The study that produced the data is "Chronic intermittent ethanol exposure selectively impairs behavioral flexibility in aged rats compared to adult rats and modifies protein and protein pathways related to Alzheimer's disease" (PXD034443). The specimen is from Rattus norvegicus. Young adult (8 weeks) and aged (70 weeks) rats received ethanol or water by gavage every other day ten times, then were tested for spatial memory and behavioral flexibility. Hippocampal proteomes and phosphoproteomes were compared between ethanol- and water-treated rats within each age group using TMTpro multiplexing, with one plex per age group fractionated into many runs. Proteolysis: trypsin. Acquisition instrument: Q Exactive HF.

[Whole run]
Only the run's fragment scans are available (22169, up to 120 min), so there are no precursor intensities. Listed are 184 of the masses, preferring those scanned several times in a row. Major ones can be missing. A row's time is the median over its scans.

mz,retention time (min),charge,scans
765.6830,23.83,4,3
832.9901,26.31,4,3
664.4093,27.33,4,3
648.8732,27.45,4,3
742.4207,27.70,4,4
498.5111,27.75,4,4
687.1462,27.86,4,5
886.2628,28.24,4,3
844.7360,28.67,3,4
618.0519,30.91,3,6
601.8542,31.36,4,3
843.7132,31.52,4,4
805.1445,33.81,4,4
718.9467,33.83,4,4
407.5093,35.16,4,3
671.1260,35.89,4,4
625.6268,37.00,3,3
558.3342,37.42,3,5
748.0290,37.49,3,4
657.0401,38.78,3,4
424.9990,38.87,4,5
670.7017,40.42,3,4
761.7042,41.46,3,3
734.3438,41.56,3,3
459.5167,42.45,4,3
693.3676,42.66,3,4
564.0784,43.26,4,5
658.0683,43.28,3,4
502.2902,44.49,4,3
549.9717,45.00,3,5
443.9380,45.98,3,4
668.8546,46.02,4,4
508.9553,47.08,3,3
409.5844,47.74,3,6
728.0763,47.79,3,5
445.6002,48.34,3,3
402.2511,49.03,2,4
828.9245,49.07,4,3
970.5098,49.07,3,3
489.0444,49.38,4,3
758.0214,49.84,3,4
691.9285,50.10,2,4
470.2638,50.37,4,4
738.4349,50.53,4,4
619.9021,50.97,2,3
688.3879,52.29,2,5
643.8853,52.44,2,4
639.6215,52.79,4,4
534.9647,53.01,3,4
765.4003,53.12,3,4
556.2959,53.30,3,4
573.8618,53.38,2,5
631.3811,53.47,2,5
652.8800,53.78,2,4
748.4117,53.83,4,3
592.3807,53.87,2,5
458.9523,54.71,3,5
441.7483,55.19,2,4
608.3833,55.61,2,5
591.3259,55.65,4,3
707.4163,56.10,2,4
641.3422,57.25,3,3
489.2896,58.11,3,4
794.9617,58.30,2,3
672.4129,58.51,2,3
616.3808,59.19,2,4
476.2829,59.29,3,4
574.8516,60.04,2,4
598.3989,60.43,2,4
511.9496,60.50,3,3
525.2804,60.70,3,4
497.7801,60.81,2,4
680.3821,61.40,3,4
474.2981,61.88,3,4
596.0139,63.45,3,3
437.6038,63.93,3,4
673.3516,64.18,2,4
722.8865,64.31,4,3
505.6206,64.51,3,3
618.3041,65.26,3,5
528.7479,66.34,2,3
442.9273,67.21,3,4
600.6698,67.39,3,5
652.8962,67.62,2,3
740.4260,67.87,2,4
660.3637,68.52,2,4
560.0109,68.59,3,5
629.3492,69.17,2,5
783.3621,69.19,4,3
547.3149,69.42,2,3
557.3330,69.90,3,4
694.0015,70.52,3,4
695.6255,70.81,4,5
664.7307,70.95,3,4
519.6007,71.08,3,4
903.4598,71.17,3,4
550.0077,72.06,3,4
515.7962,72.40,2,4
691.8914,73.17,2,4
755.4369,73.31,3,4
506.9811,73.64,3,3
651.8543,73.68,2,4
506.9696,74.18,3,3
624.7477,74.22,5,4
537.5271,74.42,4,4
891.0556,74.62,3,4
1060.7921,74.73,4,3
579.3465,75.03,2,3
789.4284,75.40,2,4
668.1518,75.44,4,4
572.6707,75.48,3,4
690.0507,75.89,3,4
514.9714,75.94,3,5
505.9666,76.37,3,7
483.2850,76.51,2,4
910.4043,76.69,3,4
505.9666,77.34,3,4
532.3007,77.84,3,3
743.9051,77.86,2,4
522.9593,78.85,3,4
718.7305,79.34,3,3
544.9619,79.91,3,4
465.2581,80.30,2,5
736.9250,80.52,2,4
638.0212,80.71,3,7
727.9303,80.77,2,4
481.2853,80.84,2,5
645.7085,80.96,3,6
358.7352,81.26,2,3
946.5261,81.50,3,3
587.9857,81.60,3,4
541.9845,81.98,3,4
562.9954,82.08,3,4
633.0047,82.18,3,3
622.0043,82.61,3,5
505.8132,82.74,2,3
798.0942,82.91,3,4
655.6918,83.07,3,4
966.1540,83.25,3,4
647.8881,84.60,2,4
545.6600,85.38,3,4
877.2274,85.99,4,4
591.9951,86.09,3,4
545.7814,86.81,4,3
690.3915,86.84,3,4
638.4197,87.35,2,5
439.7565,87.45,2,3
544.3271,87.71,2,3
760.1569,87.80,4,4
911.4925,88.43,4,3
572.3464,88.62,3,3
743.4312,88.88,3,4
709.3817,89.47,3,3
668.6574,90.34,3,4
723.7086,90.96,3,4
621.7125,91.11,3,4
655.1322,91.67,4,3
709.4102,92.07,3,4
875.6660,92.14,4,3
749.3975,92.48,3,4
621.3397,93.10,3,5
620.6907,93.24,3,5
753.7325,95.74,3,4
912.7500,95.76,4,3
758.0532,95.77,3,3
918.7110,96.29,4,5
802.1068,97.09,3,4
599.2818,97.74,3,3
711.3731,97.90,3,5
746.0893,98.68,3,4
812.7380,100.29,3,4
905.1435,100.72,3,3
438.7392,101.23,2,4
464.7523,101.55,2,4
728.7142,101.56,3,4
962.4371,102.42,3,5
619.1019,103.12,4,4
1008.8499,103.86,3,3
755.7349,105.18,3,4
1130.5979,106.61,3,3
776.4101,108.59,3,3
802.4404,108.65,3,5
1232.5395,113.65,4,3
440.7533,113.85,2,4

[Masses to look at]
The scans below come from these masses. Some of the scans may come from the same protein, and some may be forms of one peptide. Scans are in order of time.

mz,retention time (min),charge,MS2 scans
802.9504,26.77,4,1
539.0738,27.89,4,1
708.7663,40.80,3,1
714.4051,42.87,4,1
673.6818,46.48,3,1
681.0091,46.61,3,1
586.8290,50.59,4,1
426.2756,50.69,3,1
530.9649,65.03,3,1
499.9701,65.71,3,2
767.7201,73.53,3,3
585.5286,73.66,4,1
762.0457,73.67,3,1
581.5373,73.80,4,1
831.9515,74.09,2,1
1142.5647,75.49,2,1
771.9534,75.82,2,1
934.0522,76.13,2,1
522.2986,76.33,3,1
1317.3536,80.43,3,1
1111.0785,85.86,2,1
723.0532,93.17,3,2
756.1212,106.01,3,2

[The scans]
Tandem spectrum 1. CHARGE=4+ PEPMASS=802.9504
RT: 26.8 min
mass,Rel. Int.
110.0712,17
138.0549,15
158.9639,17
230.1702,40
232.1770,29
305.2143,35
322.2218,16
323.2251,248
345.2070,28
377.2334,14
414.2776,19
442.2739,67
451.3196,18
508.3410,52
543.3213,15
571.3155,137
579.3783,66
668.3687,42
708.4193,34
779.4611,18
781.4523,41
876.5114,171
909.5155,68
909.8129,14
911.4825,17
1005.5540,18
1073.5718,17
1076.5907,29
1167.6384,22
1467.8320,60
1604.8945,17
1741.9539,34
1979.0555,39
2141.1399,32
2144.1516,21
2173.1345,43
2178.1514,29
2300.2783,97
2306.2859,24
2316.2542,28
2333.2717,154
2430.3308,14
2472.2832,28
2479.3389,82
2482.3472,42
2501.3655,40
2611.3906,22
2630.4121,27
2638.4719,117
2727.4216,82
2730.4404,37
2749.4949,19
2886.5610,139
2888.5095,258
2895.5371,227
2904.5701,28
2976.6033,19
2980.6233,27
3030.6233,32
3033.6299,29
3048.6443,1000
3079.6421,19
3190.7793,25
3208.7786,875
First choice: none found

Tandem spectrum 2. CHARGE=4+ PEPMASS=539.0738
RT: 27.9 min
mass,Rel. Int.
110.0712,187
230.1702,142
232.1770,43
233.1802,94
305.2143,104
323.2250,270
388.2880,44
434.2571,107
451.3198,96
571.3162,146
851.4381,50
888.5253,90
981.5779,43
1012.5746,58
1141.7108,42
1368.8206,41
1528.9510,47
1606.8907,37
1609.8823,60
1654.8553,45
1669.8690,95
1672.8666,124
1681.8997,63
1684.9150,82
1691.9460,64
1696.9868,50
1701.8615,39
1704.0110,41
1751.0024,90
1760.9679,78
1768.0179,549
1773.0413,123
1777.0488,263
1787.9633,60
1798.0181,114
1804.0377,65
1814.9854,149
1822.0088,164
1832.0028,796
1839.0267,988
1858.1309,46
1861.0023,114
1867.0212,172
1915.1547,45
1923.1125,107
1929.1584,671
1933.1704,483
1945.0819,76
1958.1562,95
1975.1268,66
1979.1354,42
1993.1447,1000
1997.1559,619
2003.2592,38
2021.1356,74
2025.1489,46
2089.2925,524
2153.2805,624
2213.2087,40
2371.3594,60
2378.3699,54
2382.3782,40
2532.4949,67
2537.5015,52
First choice: (tmtpro)-K(tmtpro)C(cam)DK(tmtpro)EEK(tmtpro)
Confidence in the match: 0.80
Assigned peaks: 305.2143 [intact tag]; 451.3198 [y(1)]; 1012.5746 [b(3)]; 1141.7108 [y(4)]; 2153.2805 [parent]

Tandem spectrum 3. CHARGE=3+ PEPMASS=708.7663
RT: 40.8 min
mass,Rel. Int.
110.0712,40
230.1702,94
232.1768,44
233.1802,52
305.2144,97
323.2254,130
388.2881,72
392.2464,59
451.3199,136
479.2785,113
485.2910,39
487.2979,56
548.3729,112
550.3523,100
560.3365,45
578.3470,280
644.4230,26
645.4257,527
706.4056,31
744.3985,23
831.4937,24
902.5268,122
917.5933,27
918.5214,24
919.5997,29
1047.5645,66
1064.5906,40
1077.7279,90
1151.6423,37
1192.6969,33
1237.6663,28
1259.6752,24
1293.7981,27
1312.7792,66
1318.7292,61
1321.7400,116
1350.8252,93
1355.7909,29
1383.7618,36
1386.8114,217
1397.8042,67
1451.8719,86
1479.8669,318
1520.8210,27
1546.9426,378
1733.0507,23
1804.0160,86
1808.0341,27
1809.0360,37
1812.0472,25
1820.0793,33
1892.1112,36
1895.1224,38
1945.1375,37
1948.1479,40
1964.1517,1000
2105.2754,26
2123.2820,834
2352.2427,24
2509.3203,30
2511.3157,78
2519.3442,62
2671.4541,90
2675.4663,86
First choice: (tmtpro)-SSVPVGSEK(tmtpro)PPK(tmtpro)
Confidence in the match: 0.99
Assigned peaks: 305.2144 [intact tag]; 392.2464 [b(1)]; 451.3199 [y(1)]; 479.2785 [b(2)]; 548.3729 [y(2)]; 550.3523 [a(3)]; 560.3365 [b(3)-H2O]; 578.3470 [b(3)]; 645.4257 [y(3)]; 706.4056 [int. GSEK(tmtpro)]; 831.4937 [b(6)]; 902.5268 [int. PVGSEK(tmtpro)]; 918.5214 [b(7)]; 1047.5645 [b(8)]; 1077.7279 [y(4)]; 1293.7981 [y(6)]; 1350.8252 [y(7)]; 1451.8719 [a(9)]; 1479.8669 [b(9)]; 1546.9426 [y(9)]; 1733.0507 [y(11)]

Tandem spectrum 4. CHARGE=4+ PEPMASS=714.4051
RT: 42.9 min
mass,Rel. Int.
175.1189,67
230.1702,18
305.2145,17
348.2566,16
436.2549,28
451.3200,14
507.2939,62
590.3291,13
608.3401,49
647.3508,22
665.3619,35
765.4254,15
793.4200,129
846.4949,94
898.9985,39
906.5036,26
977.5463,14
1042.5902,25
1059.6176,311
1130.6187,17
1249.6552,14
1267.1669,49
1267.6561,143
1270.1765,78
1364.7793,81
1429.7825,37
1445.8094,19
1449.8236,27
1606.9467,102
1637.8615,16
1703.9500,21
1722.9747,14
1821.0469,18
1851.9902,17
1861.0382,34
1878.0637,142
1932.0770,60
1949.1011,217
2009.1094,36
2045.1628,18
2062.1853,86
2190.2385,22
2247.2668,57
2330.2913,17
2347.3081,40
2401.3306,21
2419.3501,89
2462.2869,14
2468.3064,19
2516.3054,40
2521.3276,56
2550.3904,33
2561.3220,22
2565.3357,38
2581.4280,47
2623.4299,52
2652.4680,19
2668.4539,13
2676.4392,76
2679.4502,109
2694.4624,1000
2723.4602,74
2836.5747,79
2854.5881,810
First choice: (tmtpro)-MATGQIAGVDK(tmtpro)DGRPLQPHVR
Confidence in the match: 0.99
Assigned peaks: 175.1189 [y(1)]; 305.2145 [intact tag]; 436.2549 [b(1)]; 507.2939 [b(2)]; 590.3291 [b(3)-H2O]; 608.3401 [b(3)]; 647.3508 [b(4)-H2O]; 665.3619 [b(4)]; 765.4254 [a(5)]; 793.4200 [b(5)]; 846.4949 [y(7)]; 906.5036 [b(6)]; 977.5463 [b(7)]; 1042.5902 [y(9)-NH3]; 1059.6176 [y(9)]; 1606.9467 [y(11)]; 1703.9500 [y(12)-H2O]; 1821.0469 [y(13)]; 1861.0382 [y(14)-NH3]; 1878.0637 [y(14)]; 1932.0770 [y(15)-NH3]; 1949.1011 [y(15)]; 2009.1094 [b(14)]; 2045.1628 [y(16)-NH3]; 2062.1853 [y(16)]; 2190.2385 [y(17)]; 2247.2668 [y(18)]; 2330.2913 [b(17)-NH3]; 2347.3081 [b(17)]; 2401.3306 [y(20)-H2O]; 2419.3501 [y(20)]; 2581.4280 [b(19)]; 2854.5881 [parent]

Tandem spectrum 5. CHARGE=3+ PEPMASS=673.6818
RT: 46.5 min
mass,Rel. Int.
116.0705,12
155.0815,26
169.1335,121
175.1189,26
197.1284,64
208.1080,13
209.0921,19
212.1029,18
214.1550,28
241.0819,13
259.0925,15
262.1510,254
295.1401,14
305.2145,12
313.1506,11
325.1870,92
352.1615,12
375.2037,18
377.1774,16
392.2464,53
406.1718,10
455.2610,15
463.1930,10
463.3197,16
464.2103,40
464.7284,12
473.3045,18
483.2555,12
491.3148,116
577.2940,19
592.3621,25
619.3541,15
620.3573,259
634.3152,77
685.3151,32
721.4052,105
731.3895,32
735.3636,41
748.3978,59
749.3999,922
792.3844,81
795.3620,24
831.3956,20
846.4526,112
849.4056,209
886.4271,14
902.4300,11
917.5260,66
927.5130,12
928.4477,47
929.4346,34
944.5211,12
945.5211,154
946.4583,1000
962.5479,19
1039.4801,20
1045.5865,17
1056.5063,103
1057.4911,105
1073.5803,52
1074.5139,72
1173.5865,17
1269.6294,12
First choice: (tmtpro)-SVEEPVQPGGTGLSDSR
Confidence in the match: 0.99
Assigned peaks: 155.0815 [int. PG]; 169.1335 [int. PV-CO]; 175.1189 [y(1)]; 197.1284 [int. PV]; 212.1029 [int. PGG]; 241.0819 [int. EE-H2O]; 259.0925 [int. EE]; 262.1510 [y(2)]; 305.2145 [intact tag]; 313.1506 [int. PGGT]; 325.1870 [int. PVQ]; 377.1774 [y(3)]; 392.2464 [b(1)]; 463.3197 [a(2)]; 464.2103 [y(4)]; 464.7284 [y(10)-H2O++]; 473.3045 [b(2)-H2O]; 483.2555 [int. PGGTGL]; 491.3148 [b(2)]; 577.2940 [y(5)]; 592.3621 [a(3)]; 620.3573 [b(3)]; 634.3152 [y(6)]; 721.4052 [a(4)]; 731.3895 [b(4)-H2O]; 735.3636 [y(7)]; 749.3999 [b(4)]; 792.3844 [y(8)]; 831.3956 [y(9)-H2O]; 846.4526 [b(5)]; 849.4056 [y(9)]; 917.5260 [a(6)]; 927.5130 [b(6)-H2O]; 928.4477 [y(10)-H2O]; 929.4346 [y(10)-NH3]; 945.5211 [b(6)]; 946.4583 [y(10)]; 1045.5865 [a(7)]; 1056.5063 [y(11)-H2O]; 1057.4911 [y(11)-NH3]; 1073.5803 [b(7)]; 1074.5139 [y(11)]; 1173.5865 [y(12)]

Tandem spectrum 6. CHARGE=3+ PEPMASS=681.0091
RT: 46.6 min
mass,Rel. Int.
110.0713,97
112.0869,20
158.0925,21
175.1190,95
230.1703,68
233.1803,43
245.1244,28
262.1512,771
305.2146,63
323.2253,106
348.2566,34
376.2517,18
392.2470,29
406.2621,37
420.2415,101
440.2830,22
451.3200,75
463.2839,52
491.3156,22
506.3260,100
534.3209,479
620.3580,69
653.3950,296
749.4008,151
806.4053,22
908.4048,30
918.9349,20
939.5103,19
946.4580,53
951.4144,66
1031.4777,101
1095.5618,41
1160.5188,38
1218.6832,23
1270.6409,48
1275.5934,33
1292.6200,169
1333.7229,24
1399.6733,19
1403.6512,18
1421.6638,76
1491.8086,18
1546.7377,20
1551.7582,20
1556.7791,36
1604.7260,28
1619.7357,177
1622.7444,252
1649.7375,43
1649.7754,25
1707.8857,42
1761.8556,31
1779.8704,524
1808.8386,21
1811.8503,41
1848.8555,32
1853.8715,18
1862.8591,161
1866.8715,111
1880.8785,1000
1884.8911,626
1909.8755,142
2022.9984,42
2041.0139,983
First choice: (tmtpro)-SVEEPVQPGGTGLSDSR with a sodium ion in place of a proton (+21.982 Da); the site is not settled
Confidence in the match: 0.40
Assigned peaks: 112.0869 [imm(R-NH3)]; 158.0925 [y(1)-NH3]; 175.1190 [y(1)]; 245.1244 [y(2)-NH3]; 262.1512 [y(2)]; 305.2146 [intact tag]; 392.2470 [b(1)]; 491.3156 [b(2)]; 620.3580 [b(3)]; 946.4580 [y(10)]; 1095.5618 [b(7)]; 1270.6409 [y(13)]; 1403.6512 [y(14)-H2O]; 1421.6638 [y(14)]; 1649.7754 [y(16)]; 1761.8556 [b(15)-H2O]; 1779.8704 [b(15)]; 2041.0139 [parent]

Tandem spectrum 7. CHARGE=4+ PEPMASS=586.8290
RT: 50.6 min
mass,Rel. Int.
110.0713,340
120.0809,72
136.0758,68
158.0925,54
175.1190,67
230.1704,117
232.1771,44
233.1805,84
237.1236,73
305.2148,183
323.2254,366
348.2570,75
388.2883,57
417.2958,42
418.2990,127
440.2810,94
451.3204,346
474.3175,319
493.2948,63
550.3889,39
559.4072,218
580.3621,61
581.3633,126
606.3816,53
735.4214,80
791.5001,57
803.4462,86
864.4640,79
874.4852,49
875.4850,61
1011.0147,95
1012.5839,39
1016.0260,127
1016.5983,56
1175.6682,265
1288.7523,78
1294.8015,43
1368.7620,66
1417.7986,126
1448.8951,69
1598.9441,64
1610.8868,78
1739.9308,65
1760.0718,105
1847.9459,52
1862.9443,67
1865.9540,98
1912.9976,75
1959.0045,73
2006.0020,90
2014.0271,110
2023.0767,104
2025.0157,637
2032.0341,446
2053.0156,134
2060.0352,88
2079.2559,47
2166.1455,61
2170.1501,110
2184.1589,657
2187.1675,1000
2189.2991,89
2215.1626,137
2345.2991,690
First choice: unidentified

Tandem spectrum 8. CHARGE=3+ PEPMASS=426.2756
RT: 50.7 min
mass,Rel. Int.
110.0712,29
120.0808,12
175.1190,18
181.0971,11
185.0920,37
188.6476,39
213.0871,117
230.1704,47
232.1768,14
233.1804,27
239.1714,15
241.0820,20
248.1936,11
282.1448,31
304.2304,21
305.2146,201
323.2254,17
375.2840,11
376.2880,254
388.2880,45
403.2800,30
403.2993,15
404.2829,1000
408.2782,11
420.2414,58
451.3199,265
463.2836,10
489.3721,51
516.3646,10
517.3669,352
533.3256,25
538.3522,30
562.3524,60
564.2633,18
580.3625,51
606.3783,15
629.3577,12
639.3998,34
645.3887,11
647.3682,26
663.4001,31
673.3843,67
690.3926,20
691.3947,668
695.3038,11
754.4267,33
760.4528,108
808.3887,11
First choice: not identified

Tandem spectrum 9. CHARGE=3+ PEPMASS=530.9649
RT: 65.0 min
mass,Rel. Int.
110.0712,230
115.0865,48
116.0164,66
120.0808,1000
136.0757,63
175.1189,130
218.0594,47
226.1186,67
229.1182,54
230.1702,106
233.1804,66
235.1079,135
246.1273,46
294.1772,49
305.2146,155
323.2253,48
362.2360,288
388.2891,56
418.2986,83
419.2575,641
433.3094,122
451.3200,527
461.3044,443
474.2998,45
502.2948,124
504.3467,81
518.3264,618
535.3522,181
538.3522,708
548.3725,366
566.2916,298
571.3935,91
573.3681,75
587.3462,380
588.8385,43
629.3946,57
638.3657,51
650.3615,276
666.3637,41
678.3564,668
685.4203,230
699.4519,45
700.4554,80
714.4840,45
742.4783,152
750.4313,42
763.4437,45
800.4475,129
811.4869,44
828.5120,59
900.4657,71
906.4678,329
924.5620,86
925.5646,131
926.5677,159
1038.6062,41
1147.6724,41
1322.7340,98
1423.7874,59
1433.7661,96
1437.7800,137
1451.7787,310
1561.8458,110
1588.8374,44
First choice: (tmtpro)-GVGC(cam)LDFSK(tmtpro)
Confidence in the match: 0.99
Assigned peaks: 120.0808 [imm(F)]; 218.0594 [int. GC(cam)]; 229.1182 [int. LD]; 235.1079 [int. FS]; 305.2146 [intact tag]; 362.2360 [b(1)]; 433.3094 [a(2)]; 451.3200 [y(1)]; 461.3044 [b(2)]; 518.3264 [b(3)]; 538.3522 [y(2)]; 650.3615 [a(4)]; 678.3564 [b(4)]; 685.4203 [y(3)]; 800.4475 [y(4)]; 906.4678 [b(6)]

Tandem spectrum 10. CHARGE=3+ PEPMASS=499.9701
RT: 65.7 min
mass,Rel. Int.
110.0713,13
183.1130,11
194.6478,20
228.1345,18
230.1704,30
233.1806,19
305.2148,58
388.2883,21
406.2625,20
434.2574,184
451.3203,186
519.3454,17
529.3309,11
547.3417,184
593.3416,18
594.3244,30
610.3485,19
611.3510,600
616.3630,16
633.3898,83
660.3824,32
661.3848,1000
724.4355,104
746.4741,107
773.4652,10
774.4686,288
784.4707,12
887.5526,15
First choice: (tmtpro)-ELNIIC(cam)K(tmtpro)
Confidence in the match: 0.99
Assigned peaks: 228.1345 [int. LN]; 305.2148 [intact tag]; 406.2625 [a(1)]; 434.2574 [b(1)]; 451.3203 [y(1)]; 519.3454 [a(2)]; 529.3309 [b(2)-H2O]; 547.3417 [b(2)]; 593.3416 [y(2)-H2O]; 594.3244 [y(2)-NH3]; 611.3510 [y(2)]; 633.3898 [a(3)]; 661.3848 [b(3)]; 724.4355 [y(3)]; 746.4741 [a(4)]; 774.4686 [b(4)]; 887.5526 [b(5)]

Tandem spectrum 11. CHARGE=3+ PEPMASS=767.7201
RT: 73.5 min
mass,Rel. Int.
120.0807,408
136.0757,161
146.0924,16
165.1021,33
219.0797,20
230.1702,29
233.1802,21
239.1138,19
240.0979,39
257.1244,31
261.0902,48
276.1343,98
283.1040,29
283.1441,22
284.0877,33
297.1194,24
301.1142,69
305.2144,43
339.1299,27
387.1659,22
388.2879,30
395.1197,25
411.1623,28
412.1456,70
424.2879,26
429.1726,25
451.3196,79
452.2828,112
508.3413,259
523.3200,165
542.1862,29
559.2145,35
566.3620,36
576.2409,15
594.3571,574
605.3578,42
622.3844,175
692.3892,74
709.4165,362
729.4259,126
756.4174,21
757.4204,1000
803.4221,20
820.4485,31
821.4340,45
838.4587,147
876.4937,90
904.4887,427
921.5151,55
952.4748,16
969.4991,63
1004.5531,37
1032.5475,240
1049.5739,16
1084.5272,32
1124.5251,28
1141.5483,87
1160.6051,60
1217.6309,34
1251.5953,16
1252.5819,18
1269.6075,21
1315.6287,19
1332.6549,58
First choice: (tmtpro)-FAAYFQQGDMESNGK(tmtpro)
Confidence in the match: 0.99
Assigned peaks: 120.0807 [imm(F)]; 136.0757 [imm(Y)]; 257.1244 [int. QQ]; 261.0902 [int. ME]; 276.1343 [int. FQ]; 301.1142 [int. QGD]; 305.2144 [intact tag]; 424.2879 [a(1)]; 429.1726 [int. QQGD]; 451.3196 [y(1)]; 452.2828 [b(1)]; 508.3413 [y(2)]; 523.3200 [b(2)]; 566.3620 [a(3)]; 594.3571 [b(3)]; 605.3578 [y(3)-NH3]; 622.3844 [y(3)]; 692.3892 [y(4)-NH3]; 709.4165 [y(4)]; 729.4259 [a(4)]; 757.4204 [b(4)]; 820.4485 [y(5)-H2O]; 821.4340 [y(5)-NH3]; 838.4587 [y(5)]; 876.4937 [a(5)]; 904.4887 [b(5)]; 952.4748 [y(6)-NH3]; 969.4991 [y(6)]; 1004.5531 [a(6)]; 1032.5475 [b(6)]; 1084.5272 [y(7)]; 1124.5251 [y(8)-NH3]; 1141.5483 [y(8)]; 1160.6051 [b(7)]; 1217.6309 [b(8)]; 1251.5953 [y(9)-H2O]; 1252.5819 [y(9)-NH3]; 1269.6075 [y(9)]; 1315.6287 [b(9)-NH3]; 1332.6549 [b(9)]

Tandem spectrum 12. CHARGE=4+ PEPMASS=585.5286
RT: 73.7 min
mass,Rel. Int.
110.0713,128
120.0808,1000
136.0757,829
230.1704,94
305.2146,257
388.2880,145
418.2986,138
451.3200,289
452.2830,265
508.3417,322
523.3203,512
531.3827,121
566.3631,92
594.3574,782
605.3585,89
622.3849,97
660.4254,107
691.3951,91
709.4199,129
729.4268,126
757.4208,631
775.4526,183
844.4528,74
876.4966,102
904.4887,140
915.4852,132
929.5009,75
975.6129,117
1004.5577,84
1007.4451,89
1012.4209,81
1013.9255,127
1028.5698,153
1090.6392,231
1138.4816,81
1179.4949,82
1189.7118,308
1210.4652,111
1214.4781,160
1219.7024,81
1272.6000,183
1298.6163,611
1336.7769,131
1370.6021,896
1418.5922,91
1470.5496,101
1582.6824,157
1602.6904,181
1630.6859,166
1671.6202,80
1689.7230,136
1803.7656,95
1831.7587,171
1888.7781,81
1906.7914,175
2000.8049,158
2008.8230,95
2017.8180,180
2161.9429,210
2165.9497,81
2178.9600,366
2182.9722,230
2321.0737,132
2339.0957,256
Compared with scan 11, the neutral mass is about 37.95 Da heavier. The peaks in common include that scan's b(2), b(3), b(4), b(5), y(1), y(2), y(3) and y(4). Shifted by that mass: that scan's b(9) to 1370.6021, y(8) to 1179.4949.
First choice: (tmtpro)-FAAYFQQGDMESNGK(tmtpro) and a calcium ion in place of two protons (+37.947 Da), position not fixed by the fragments
Confidence in the match: 0.90
Assigned peaks: 120.0808 [imm(F)]; 136.0757 [imm(Y)]; 305.2146 [intact tag]; 451.3200 [y(1)]; 452.2830 [b(1)]; 508.3417 [y(2)]; 523.3203 [b(2)]; 566.3631 [a(3)]; 594.3574 [b(3)]; 605.3585 [y(3)-NH3]; 622.3849 [y(3)]; 709.4199 [y(4)]; 729.4268 [a(4)]; 757.4208 [b(4)]; 876.4966 [a(5)]; 904.4887 [b(5)]; 1179.4949 [y(8)]; 1370.6021 [b(9)]; 1418.5922 [y(10)-NH3]; 1582.6824 [y(11)]; 1602.6904 [a(11)]; 1630.6859 [b(11)]; 1803.7656 [a(13)]; 1831.7587 [b(13)]; 1888.7781 [b(14)]; 2339.0957 [parent]

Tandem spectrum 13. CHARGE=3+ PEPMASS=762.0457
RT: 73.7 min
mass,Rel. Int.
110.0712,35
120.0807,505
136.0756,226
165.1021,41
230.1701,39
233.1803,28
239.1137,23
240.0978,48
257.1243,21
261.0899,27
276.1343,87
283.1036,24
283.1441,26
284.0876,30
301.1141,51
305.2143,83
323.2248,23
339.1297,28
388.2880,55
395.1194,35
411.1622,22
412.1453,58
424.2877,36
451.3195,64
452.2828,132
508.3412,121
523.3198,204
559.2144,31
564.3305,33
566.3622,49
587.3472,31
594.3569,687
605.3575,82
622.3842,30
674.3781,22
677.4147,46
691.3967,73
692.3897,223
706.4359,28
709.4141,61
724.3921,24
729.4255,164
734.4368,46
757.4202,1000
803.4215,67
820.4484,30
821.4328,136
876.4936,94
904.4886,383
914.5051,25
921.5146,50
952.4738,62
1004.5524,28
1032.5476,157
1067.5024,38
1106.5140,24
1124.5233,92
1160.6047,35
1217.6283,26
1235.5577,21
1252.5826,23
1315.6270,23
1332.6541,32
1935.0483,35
First choice: no confident match

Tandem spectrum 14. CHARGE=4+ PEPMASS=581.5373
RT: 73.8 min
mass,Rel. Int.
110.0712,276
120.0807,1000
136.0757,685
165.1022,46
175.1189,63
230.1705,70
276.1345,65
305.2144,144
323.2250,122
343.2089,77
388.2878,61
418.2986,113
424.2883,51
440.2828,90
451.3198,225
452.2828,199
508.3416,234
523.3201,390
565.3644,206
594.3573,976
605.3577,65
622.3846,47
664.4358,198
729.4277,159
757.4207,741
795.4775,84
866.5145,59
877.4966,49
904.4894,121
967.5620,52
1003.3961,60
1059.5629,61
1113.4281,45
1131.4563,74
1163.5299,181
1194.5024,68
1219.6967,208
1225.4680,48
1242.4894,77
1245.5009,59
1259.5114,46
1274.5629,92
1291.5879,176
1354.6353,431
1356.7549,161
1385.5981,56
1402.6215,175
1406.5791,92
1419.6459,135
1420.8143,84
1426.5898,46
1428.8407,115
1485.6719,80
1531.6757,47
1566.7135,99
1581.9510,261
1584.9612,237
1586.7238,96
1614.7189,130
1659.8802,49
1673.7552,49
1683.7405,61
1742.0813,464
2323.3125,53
Relative to scan 11, the neutral mass is about 21.98 Da heavier. Recurring here: that scan's b(1), b(2), b(3), b(4), b(5), y(1), y(2) and y(3). Moved by the same mass: that scan's b(9) to 1354.6353, y(8) to 1163.5299, y(9) to 1291.5879.
First choice: (tmtpro)-FAAYFQQGDMESNGK(tmtpro), carrying a sodium ion in place of a proton (+21.982 Da) at an undetermined site
Confidence in the match: 0.90
Assigned peaks: 120.0807 [imm(F)]; 136.0757 [imm(Y)]; 276.1345 [int. FQ]; 305.2144 [intact tag]; 424.2883 [a(1)]; 451.3198 [y(1)]; 452.2828 [b(1)]; 508.3416 [y(2)]; 523.3201 [b(2)]; 594.3573 [b(3)]; 605.3577 [y(3)-NH3]; 622.3846 [y(3)]; 729.4277 [a(4)]; 757.4207 [b(4)]; 904.4894 [b(5)]; 1163.5299 [y(8)]; 1274.5629 [y(9)-NH3]; 1291.5879 [y(9)]; 1354.6353 [b(9)]; 1402.6215 [y(10)-NH3]; 1419.6459 [y(10)]; 1485.6719 [b(10)]; 1566.7135 [y(11)]; 1586.7238 [a(11)]; 1614.7189 [b(11)]; 1683.7405 [b(12)-H2O]

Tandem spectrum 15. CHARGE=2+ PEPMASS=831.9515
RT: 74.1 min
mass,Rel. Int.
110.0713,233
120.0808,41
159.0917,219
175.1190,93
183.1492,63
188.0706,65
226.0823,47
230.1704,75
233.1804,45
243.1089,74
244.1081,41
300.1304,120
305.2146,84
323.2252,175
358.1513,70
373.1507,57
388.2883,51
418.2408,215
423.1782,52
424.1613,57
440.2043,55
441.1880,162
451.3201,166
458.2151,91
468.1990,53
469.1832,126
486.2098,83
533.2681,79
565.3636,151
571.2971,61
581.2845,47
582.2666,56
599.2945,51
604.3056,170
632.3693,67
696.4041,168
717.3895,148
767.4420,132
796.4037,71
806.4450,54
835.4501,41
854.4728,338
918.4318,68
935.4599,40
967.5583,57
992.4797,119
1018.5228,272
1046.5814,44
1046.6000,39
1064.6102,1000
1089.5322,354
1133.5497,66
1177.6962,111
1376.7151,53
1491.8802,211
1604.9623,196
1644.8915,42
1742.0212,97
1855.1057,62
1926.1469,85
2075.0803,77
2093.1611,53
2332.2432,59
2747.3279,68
First choice: QNGWLPISAMNK(tmtpro)
Confidence in the match: 0.99
Assigned peaks: 159.0917 [imm(W)]; 226.0823 [b(2)-NH3]; 243.1089 [b(2)]; 244.1081 [int. GW]; 300.1304 [b(3)]; 305.2146 [intact tag]; 358.1513 [int. NGW]; 451.3201 [y(1)]; 458.2151 [a(4)]; 468.1990 [b(4)-H2O]; 469.1832 [b(4)-NH3]; 486.2098 [b(4)]; 565.3636 [y(2)]; 571.2971 [a(5)]; 581.2845 [b(5)-H2O]; 582.2666 [b(5)-NH3]; 599.2945 [b(5)]; 696.4041 [y(3)]; 767.4420 [y(4)]; 854.4728 [y(5)]; 967.5583 [y(6)]; 1046.6000 [y(7)-H2O]; 1064.6102 [y(7)]; 1177.6962 [y(8)]

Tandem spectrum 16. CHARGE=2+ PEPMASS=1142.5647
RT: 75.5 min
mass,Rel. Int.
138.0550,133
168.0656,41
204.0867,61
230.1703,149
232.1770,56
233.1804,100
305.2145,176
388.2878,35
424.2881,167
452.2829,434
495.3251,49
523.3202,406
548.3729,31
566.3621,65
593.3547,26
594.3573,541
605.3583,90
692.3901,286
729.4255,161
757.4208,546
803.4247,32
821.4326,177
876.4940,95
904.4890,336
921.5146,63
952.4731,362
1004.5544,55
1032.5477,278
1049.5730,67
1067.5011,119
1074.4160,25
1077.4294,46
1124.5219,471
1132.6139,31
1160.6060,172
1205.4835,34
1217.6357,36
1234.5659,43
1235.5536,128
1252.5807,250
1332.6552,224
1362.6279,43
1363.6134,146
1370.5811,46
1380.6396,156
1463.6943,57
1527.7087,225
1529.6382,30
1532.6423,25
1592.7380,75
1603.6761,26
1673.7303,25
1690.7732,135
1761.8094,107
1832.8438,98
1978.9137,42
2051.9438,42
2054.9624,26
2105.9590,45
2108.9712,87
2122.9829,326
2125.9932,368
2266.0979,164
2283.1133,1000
Relative to scan 11, the neutral mass is about 17.02 Da lighter. Recurring here: that scan's b(2), b(3), b(4), b(5), b(6), b(7), b(8) and b(9). Moved by the same mass: that scan's y(3) to 605.3583, y(4) to 692.3901, y(5) to 821.4326, y(6) to 952.4731, y(7) to 1067.5011.
First choice: (tmtpro)-FAAYFQQGDMESN(-nh3)GK(tmtpro)
Confidence in the match: 0.75
Assigned peaks: 305.2145 [intact tag]; 424.2881 [a(1)]; 452.2829 [b(1)]; 495.3251 [a(2)]; 523.3202 [b(2)]; 566.3621 [a(3)]; 594.3573 [b(3)]; 605.3583 [y(3)]; 692.3901 [y(4)]; 729.4255 [a(4)]; 757.4208 [b(4)]; 803.4247 [y(5)-H2O]; 821.4326 [y(5)]; 876.4940 [a(5)]; 904.4890 [b(5)]; 952.4731 [y(6)]; 1004.5544 [a(6)]; 1032.5477 [b(6)]; 1067.5011 [y(7)]; 1124.5219 [y(8)]; 1132.6139 [a(7)]; 1160.6060 [b(7)]; 1217.6357 [b(8)]; 1234.5659 [y(9)-H2O]; 1235.5536 [y(9)-NH3]; 1252.5807 [y(9)]; 1332.6552 [b(9)]; 1362.6279 [y(10)-H2O]; 1363.6134 [y(10)-NH3]; 1380.6396 [y(10)]; 1463.6943 [b(10)]; 1527.7087 [y(11)]; 1592.7380 [b(11)]; 1673.7303 [y(12)-NH3]; 1690.7732 [y(12)]; 1761.8094 [y(13)]; 1832.8438 [y(14)]

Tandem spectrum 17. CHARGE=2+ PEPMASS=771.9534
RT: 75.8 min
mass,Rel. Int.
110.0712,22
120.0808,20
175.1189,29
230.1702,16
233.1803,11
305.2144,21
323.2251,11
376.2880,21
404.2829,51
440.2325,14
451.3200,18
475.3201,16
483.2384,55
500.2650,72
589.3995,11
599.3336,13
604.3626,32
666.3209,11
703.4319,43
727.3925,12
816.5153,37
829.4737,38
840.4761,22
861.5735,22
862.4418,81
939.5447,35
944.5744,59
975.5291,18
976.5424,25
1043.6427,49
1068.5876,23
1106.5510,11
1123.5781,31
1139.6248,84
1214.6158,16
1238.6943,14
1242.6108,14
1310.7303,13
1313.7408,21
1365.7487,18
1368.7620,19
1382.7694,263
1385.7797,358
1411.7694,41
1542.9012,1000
First choice: (tmtpro)-VAEVLQVPPMR
Confidence in the match: 0.99
Assigned peaks: 175.1189 [y(1)]; 305.2144 [intact tag]; 376.2880 [a(1)]; 404.2829 [b(1)]; 475.3201 [b(2)]; 483.2384 [y(4)-NH3]; 500.2650 [y(4)]; 599.3336 [y(5)]; 604.3626 [b(3)]; 703.4319 [b(4)]; 727.3925 [y(6)]; 816.5153 [b(5)]; 840.4761 [y(7)]; 939.5447 [y(8)]; 944.5744 [b(6)]; 1043.6427 [b(7)]; 1068.5876 [y(9)]; 1139.6248 [y(10)]; 1542.9012 [parent]

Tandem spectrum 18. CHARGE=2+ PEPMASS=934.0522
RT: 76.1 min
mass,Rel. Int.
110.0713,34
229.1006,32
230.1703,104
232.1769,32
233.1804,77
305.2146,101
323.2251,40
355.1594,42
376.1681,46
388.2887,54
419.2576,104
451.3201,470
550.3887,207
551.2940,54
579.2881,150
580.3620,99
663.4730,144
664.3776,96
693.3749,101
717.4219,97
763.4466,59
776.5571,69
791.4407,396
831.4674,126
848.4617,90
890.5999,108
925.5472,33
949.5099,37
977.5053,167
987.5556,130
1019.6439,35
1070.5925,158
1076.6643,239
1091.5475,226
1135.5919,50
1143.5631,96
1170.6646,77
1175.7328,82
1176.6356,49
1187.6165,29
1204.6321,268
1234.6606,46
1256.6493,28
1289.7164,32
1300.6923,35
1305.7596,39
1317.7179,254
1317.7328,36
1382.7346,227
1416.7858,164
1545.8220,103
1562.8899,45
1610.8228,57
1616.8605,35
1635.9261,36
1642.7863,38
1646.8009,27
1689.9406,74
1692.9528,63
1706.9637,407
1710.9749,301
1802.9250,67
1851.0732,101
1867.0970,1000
First choice: (tmtpro)-NC(cam)LVGENLLVK(tmtpro)
Confidence in the match: 0.99
Assigned peaks: 305.2146 [intact tag]; 419.2576 [b(1)]; 451.3201 [y(1)]; 550.3887 [y(2)]; 551.2940 [a(2)]; 579.2881 [b(2)]; 663.4730 [y(3)]; 664.3776 [a(3)]; 763.4466 [a(4)]; 776.5571 [y(4)]; 791.4407 [b(4)]; 848.4617 [b(5)]; 890.5999 [y(5)]; 925.5472 [parent-NH3++]; 949.5099 [a(6)]; 977.5053 [b(6)]; 1019.6439 [y(6)]; 1076.6643 [y(7)]; 1091.5475 [b(7)]; 1175.7328 [y(8)]; 1176.6356 [a(8)]; 1187.6165 [b(8)-NH3]; 1204.6321 [b(8)]; 1289.7164 [a(9)]; 1300.6923 [b(9)-NH3]; 1317.7179 [b(9)]; 1416.7858 [b(10)]; 1867.0970 [parent]

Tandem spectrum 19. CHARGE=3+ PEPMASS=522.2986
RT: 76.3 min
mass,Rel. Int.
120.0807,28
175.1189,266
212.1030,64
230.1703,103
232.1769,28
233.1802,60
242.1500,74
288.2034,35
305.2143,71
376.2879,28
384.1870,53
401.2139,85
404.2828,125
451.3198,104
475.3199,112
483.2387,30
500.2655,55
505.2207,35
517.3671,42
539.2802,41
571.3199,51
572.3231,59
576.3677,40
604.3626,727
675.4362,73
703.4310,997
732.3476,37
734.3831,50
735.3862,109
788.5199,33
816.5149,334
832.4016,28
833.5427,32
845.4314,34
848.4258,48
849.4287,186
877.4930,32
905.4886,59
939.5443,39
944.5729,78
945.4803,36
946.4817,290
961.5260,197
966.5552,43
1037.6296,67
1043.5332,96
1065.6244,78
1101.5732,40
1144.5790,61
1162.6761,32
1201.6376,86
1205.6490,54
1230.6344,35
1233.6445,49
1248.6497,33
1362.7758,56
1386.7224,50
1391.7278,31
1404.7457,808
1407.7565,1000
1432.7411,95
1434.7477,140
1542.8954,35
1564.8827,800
First choice: no peptide assigned

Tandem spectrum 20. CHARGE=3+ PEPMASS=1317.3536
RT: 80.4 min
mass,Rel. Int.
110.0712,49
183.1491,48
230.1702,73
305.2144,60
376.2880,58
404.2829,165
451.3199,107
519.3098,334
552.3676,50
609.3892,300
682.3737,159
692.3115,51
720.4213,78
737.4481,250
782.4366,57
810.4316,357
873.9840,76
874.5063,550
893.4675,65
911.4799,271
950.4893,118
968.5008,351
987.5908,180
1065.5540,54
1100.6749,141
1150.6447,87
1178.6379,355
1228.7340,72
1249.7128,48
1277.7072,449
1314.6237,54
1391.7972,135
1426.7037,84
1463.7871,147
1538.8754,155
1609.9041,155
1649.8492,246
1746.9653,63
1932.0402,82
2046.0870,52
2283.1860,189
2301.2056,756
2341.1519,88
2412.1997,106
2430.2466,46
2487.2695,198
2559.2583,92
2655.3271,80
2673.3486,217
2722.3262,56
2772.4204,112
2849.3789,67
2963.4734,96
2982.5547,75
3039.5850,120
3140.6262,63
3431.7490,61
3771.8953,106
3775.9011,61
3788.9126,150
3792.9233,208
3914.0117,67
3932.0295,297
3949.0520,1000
First choice: (tmtpro)-VDYQTGPIVWGEPGTNGQHAFYQLIHQGTK(tmtpro)
Confidence in the match: 0.99
Assigned peaks: 110.0712 [imm(H)]; 305.2144 [intact tag]; 376.2880 [a(1)]; 404.2829 [b(1)]; 451.3199 [y(1)]; 519.3098 [b(2)]; 552.3676 [y(2)]; 609.3892 [y(3)]; 682.3737 [b(3)]; 720.4213 [y(4)-NH3]; 737.4481 [y(4)]; 782.4366 [a(4)]; 810.4316 [b(4)]; 873.9840 [y(12)++]; 874.5063 [y(5)]; 893.4675 [b(5)-H2O]; 911.4799 [b(5)]; 950.4893 [b(6)-H2O]; 968.5008 [b(6)]; 987.5908 [y(6)]; 1065.5540 [b(7)]; 1100.6749 [y(7)]; 1150.6447 [a(8)]; 1178.6379 [b(8)]; 1228.7340 [y(8)]; 1249.7128 [a(9)]; 1277.7072 [b(9)]; 1391.7972 [y(9)]; 1463.7871 [b(10)]; 1538.8754 [y(10)]; 1609.9041 [y(11)]; 1649.8492 [b(12)]; 1746.9653 [y(12)]; 1932.0402 [y(14)]; 2046.0870 [y(15)]; 2283.1860 [y(18)-H2O]; 2301.2056 [y(18)]; 2341.1519 [b(19)]; 2412.1997 [b(20)]; 2430.2466 [y(19)]; 2487.2695 [y(20)]; 2559.2583 [b(21)]; 2655.3271 [y(21)-H2O]; 2673.3486 [y(21)]; 2722.3262 [b(22)]; 2772.4204 [y(22)]; 2963.4734 [b(24)]; 2982.5547 [y(24)]; 3039.5850 [y(25)]; 3140.6262 [y(26)]; 3431.7490 [y(28)]

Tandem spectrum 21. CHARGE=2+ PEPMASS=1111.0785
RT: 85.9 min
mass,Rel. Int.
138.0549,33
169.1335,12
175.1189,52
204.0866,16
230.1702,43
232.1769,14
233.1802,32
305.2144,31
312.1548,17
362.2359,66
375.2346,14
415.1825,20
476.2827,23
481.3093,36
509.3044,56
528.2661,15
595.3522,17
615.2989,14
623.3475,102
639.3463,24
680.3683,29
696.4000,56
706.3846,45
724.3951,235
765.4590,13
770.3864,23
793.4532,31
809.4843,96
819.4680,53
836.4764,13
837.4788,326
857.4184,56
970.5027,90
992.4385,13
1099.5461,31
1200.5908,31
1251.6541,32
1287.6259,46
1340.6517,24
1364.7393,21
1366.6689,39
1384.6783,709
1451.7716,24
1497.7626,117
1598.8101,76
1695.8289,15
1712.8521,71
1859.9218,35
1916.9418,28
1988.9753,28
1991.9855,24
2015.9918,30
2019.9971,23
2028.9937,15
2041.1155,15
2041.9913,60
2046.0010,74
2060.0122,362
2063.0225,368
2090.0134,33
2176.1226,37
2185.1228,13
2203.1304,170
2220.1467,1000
First choice: (tmtpro)-GFNTLPSTEISMYTLSR
Confidence in the match: 0.99
Assigned peaks: 175.1189 [y(1)]; 305.2144 [intact tag]; 362.2359 [b(1)]; 375.2346 [y(3)]; 415.1825 [int. PSTE]; 476.2827 [y(4)]; 481.3093 [a(2)]; 509.3044 [b(2)]; 528.2661 [int. PSTEI]; 595.3522 [a(3)]; 615.2989 [int. PSTEIS]; 623.3475 [b(3)]; 639.3463 [y(5)]; 696.4000 [a(4)]; 706.3846 [b(4)-H2O]; 724.3951 [b(4)]; 770.3864 [y(6)]; 809.4843 [a(5)]; 819.4680 [b(5)-H2O]; 837.4788 [b(5)]; 857.4184 [y(7)]; 970.5027 [y(8)]; 1099.5461 [y(9)]; 1200.5908 [y(10)]; 1251.6541 [b(9)]; 1287.6259 [y(11)]; 1364.7393 [b(10)]; 1366.6689 [y(12)-H2O]; 1384.6783 [y(12)]; 1451.7716 [b(11)]; 1497.7626 [y(13)]; 1598.8101 [y(14)]; 1695.8289 [y(15)-NH3]; 1712.8521 [y(15)]; 1859.9218 [y(16)]

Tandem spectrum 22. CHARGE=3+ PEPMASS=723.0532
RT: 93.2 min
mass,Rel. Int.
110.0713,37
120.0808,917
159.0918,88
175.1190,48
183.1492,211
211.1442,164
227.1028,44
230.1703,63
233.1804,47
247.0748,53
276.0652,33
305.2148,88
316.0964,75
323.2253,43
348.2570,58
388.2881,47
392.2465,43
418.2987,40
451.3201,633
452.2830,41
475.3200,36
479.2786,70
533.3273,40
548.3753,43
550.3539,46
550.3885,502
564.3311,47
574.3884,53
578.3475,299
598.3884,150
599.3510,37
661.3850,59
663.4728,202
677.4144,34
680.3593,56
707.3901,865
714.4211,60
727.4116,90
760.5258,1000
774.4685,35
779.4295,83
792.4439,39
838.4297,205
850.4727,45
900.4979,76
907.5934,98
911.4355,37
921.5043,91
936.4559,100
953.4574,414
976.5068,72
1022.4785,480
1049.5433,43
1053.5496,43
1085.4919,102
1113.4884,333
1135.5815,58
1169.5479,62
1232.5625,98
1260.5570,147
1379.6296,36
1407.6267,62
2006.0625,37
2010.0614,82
First choice: (tmtpro)-SSVEMDC(cam)FFPLVK(tmtpro)
Confidence in the match: 0.99
Assigned peaks: 120.0808 [imm(F)]; 183.1492 [int. PL-CO]; 211.1442 [int. PL]; 247.0748 [int. MD]; 276.0652 [int. DC(cam)]; 305.2148 [intact tag]; 392.2465 [b(1)]; 451.3201 [y(1)]; 479.2786 [b(2)]; 550.3539 [a(3)]; 550.3885 [y(2)]; 578.3475 [b(3)]; 663.4728 [y(3)]; 707.3901 [b(4)]; 760.5258 [y(4)]; 838.4297 [b(5)]; 907.5934 [y(5)]; 953.4574 [b(6)]; 1085.4919 [a(7)]; 1113.4884 [b(7)]; 1232.5625 [a(8)]; 1260.5570 [b(8)]; 1379.6296 [a(9)]; 1407.6267 [b(9)]

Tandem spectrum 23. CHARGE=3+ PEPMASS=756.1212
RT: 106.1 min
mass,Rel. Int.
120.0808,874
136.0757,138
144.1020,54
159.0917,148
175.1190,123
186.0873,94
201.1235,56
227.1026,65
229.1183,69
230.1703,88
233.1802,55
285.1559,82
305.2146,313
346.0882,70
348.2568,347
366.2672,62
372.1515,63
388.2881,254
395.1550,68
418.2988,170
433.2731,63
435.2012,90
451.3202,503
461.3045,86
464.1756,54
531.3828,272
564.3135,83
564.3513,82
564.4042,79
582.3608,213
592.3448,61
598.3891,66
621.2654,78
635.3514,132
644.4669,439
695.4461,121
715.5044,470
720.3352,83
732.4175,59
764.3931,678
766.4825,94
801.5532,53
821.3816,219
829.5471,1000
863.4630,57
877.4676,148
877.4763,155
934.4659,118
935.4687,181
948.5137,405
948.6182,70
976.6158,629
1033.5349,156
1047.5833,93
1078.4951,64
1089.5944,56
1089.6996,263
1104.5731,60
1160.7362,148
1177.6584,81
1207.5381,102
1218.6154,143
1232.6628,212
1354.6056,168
First choice: (tmtpro)-ILLANFLAQT(-h2o)EALMK(tmtpro)
Confidence in the match: 0.60
Other contenders: (tmtpro)-ILLANFLAQTE(-h2o)ALMK(tmtpro) (0.30)
The fragments leave the site open.
Assigned peaks (top candidate): 120.0808 [imm(F)]; 186.0873 [int. AN]; 305.2146 [intact tag]; 418.2988 [b(1)]; 451.3202 [y(1)]; 531.3828 [b(2)]; 564.3513 [y(2)-H2O]; 582.3608 [y(2)]; 644.4669 [b(3)]; 695.4461 [y(3)]; 715.5044 [b(4)]; 766.4825 [y(4)]; 801.5532 [a(5)]; 829.5471 [b(5)]; 948.6182 [a(6)]; 976.6158 [b(6)]; 1089.5944 [y(7)-NH3]; 1089.6996 [b(7)]; 1160.7362 [b(8)]; 1177.6584 [y(8)]

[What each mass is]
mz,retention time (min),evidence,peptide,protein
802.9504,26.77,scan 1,unknown,-
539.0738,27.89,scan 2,(tmtpro)-K(tmtpro)C(cam)DK(tmtpro)EEK(tmtpro) (uncertain),"Chmp1b, if the peptide is right"
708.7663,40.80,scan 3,(tmtpro)-SSVPVGSEK(tmtpro)PPK(tmtpro),Kalrn
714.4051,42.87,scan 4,(tmtpro)-MATGQIAGVDK(tmtpro)DGRPLQPHVR,Eml4
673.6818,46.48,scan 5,(tmtpro)-SVEEPVQPGGTGLSDSR,Klc2
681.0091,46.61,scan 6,(tmtpro)-SVEEPVQPGGTGLSDSR with a sodium ion in place of a proton (+21.982 Da); the site is not settled (only a guess),"Klc2, if the peptide is right"
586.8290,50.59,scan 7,unknown,-
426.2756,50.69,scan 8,unknown,-
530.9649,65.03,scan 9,(tmtpro)-GVGC(cam)LDFSK(tmtpro),Eml4
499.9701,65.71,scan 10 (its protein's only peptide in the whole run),(tmtpro)-ELNIIC(cam)K(tmtpro),Suox (rests on one peptide)
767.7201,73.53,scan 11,(tmtpro)-FAAYFQQGDMESNGK(tmtpro),Gpi
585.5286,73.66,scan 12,(tmtpro)-FAAYFQQGDMESNGK(tmtpro) + a calcium ion in place of two protons (+37.947 Da) (site open),Gpi
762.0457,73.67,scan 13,unknown,-
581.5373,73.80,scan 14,"(tmtpro)-FAAYFQQGDMESNGK(tmtpro), carrying a sodium ion in place of a proton (+21.982 Da) at an undetermined site",Gpi
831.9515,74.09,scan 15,QNGWLPISAMNK(tmtpro),Ndufv2
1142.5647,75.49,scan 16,(tmtpro)-FAAYFQQGDMESN(-nh3)GK(tmtpro) (uncertain),"Gpi, if the peptide is right"
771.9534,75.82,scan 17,(tmtpro)-VAEVLQVPPMR,Ndufv2
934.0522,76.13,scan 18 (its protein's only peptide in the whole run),(tmtpro)-NC(cam)LVGENLLVK(tmtpro),Ntrk2 (rests on one peptide)
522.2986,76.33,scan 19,unknown,-
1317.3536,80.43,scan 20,(tmtpro)-VDYQTGPIVWGEPGTNGQHAFYQLIHQGTK(tmtpro),Gpi
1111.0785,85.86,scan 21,(tmtpro)-GFNTLPSTEISMYTLSR,Cacng2
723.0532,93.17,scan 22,(tmtpro)-SSVEMDC(cam)FFPLVK(tmtpro),Kalrn
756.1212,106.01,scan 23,(tmtpro)-ILLANFLAQT(-h2o)EALMK(tmtpro) (site uncertain),Gpi

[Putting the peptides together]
- Scans 3 and 22: 2 peptides of Kalirin (Kalrn, P97924). These scans cover residues 1686-1698 and 2239-2250 of its 2959 residues.
- Scans 4 and 9: 2 peptides of Echinoderm microtubule-associated protein-like 4 (Eml4, A0A0G2K2Z0). These scans cover residues 335-355 and 376-384 of its 979 residues.
- Scans 11, 12, 14, 20 and 23: 3 peptides of Glucose-6-phosphate isomerase (Gpi, Q6P6V0). These scans cover residues 348-362, 371-400 and 424-438 of its 558 residues. Scan 16 may belong here too.
- Scans 15 and 17: 2 peptides of NADH dehydrogenase [ubiquinone] flavoprotein 2, mitochondrial (Ndufv2, P19234). These scans cover residues 88-110 of its 248 residues.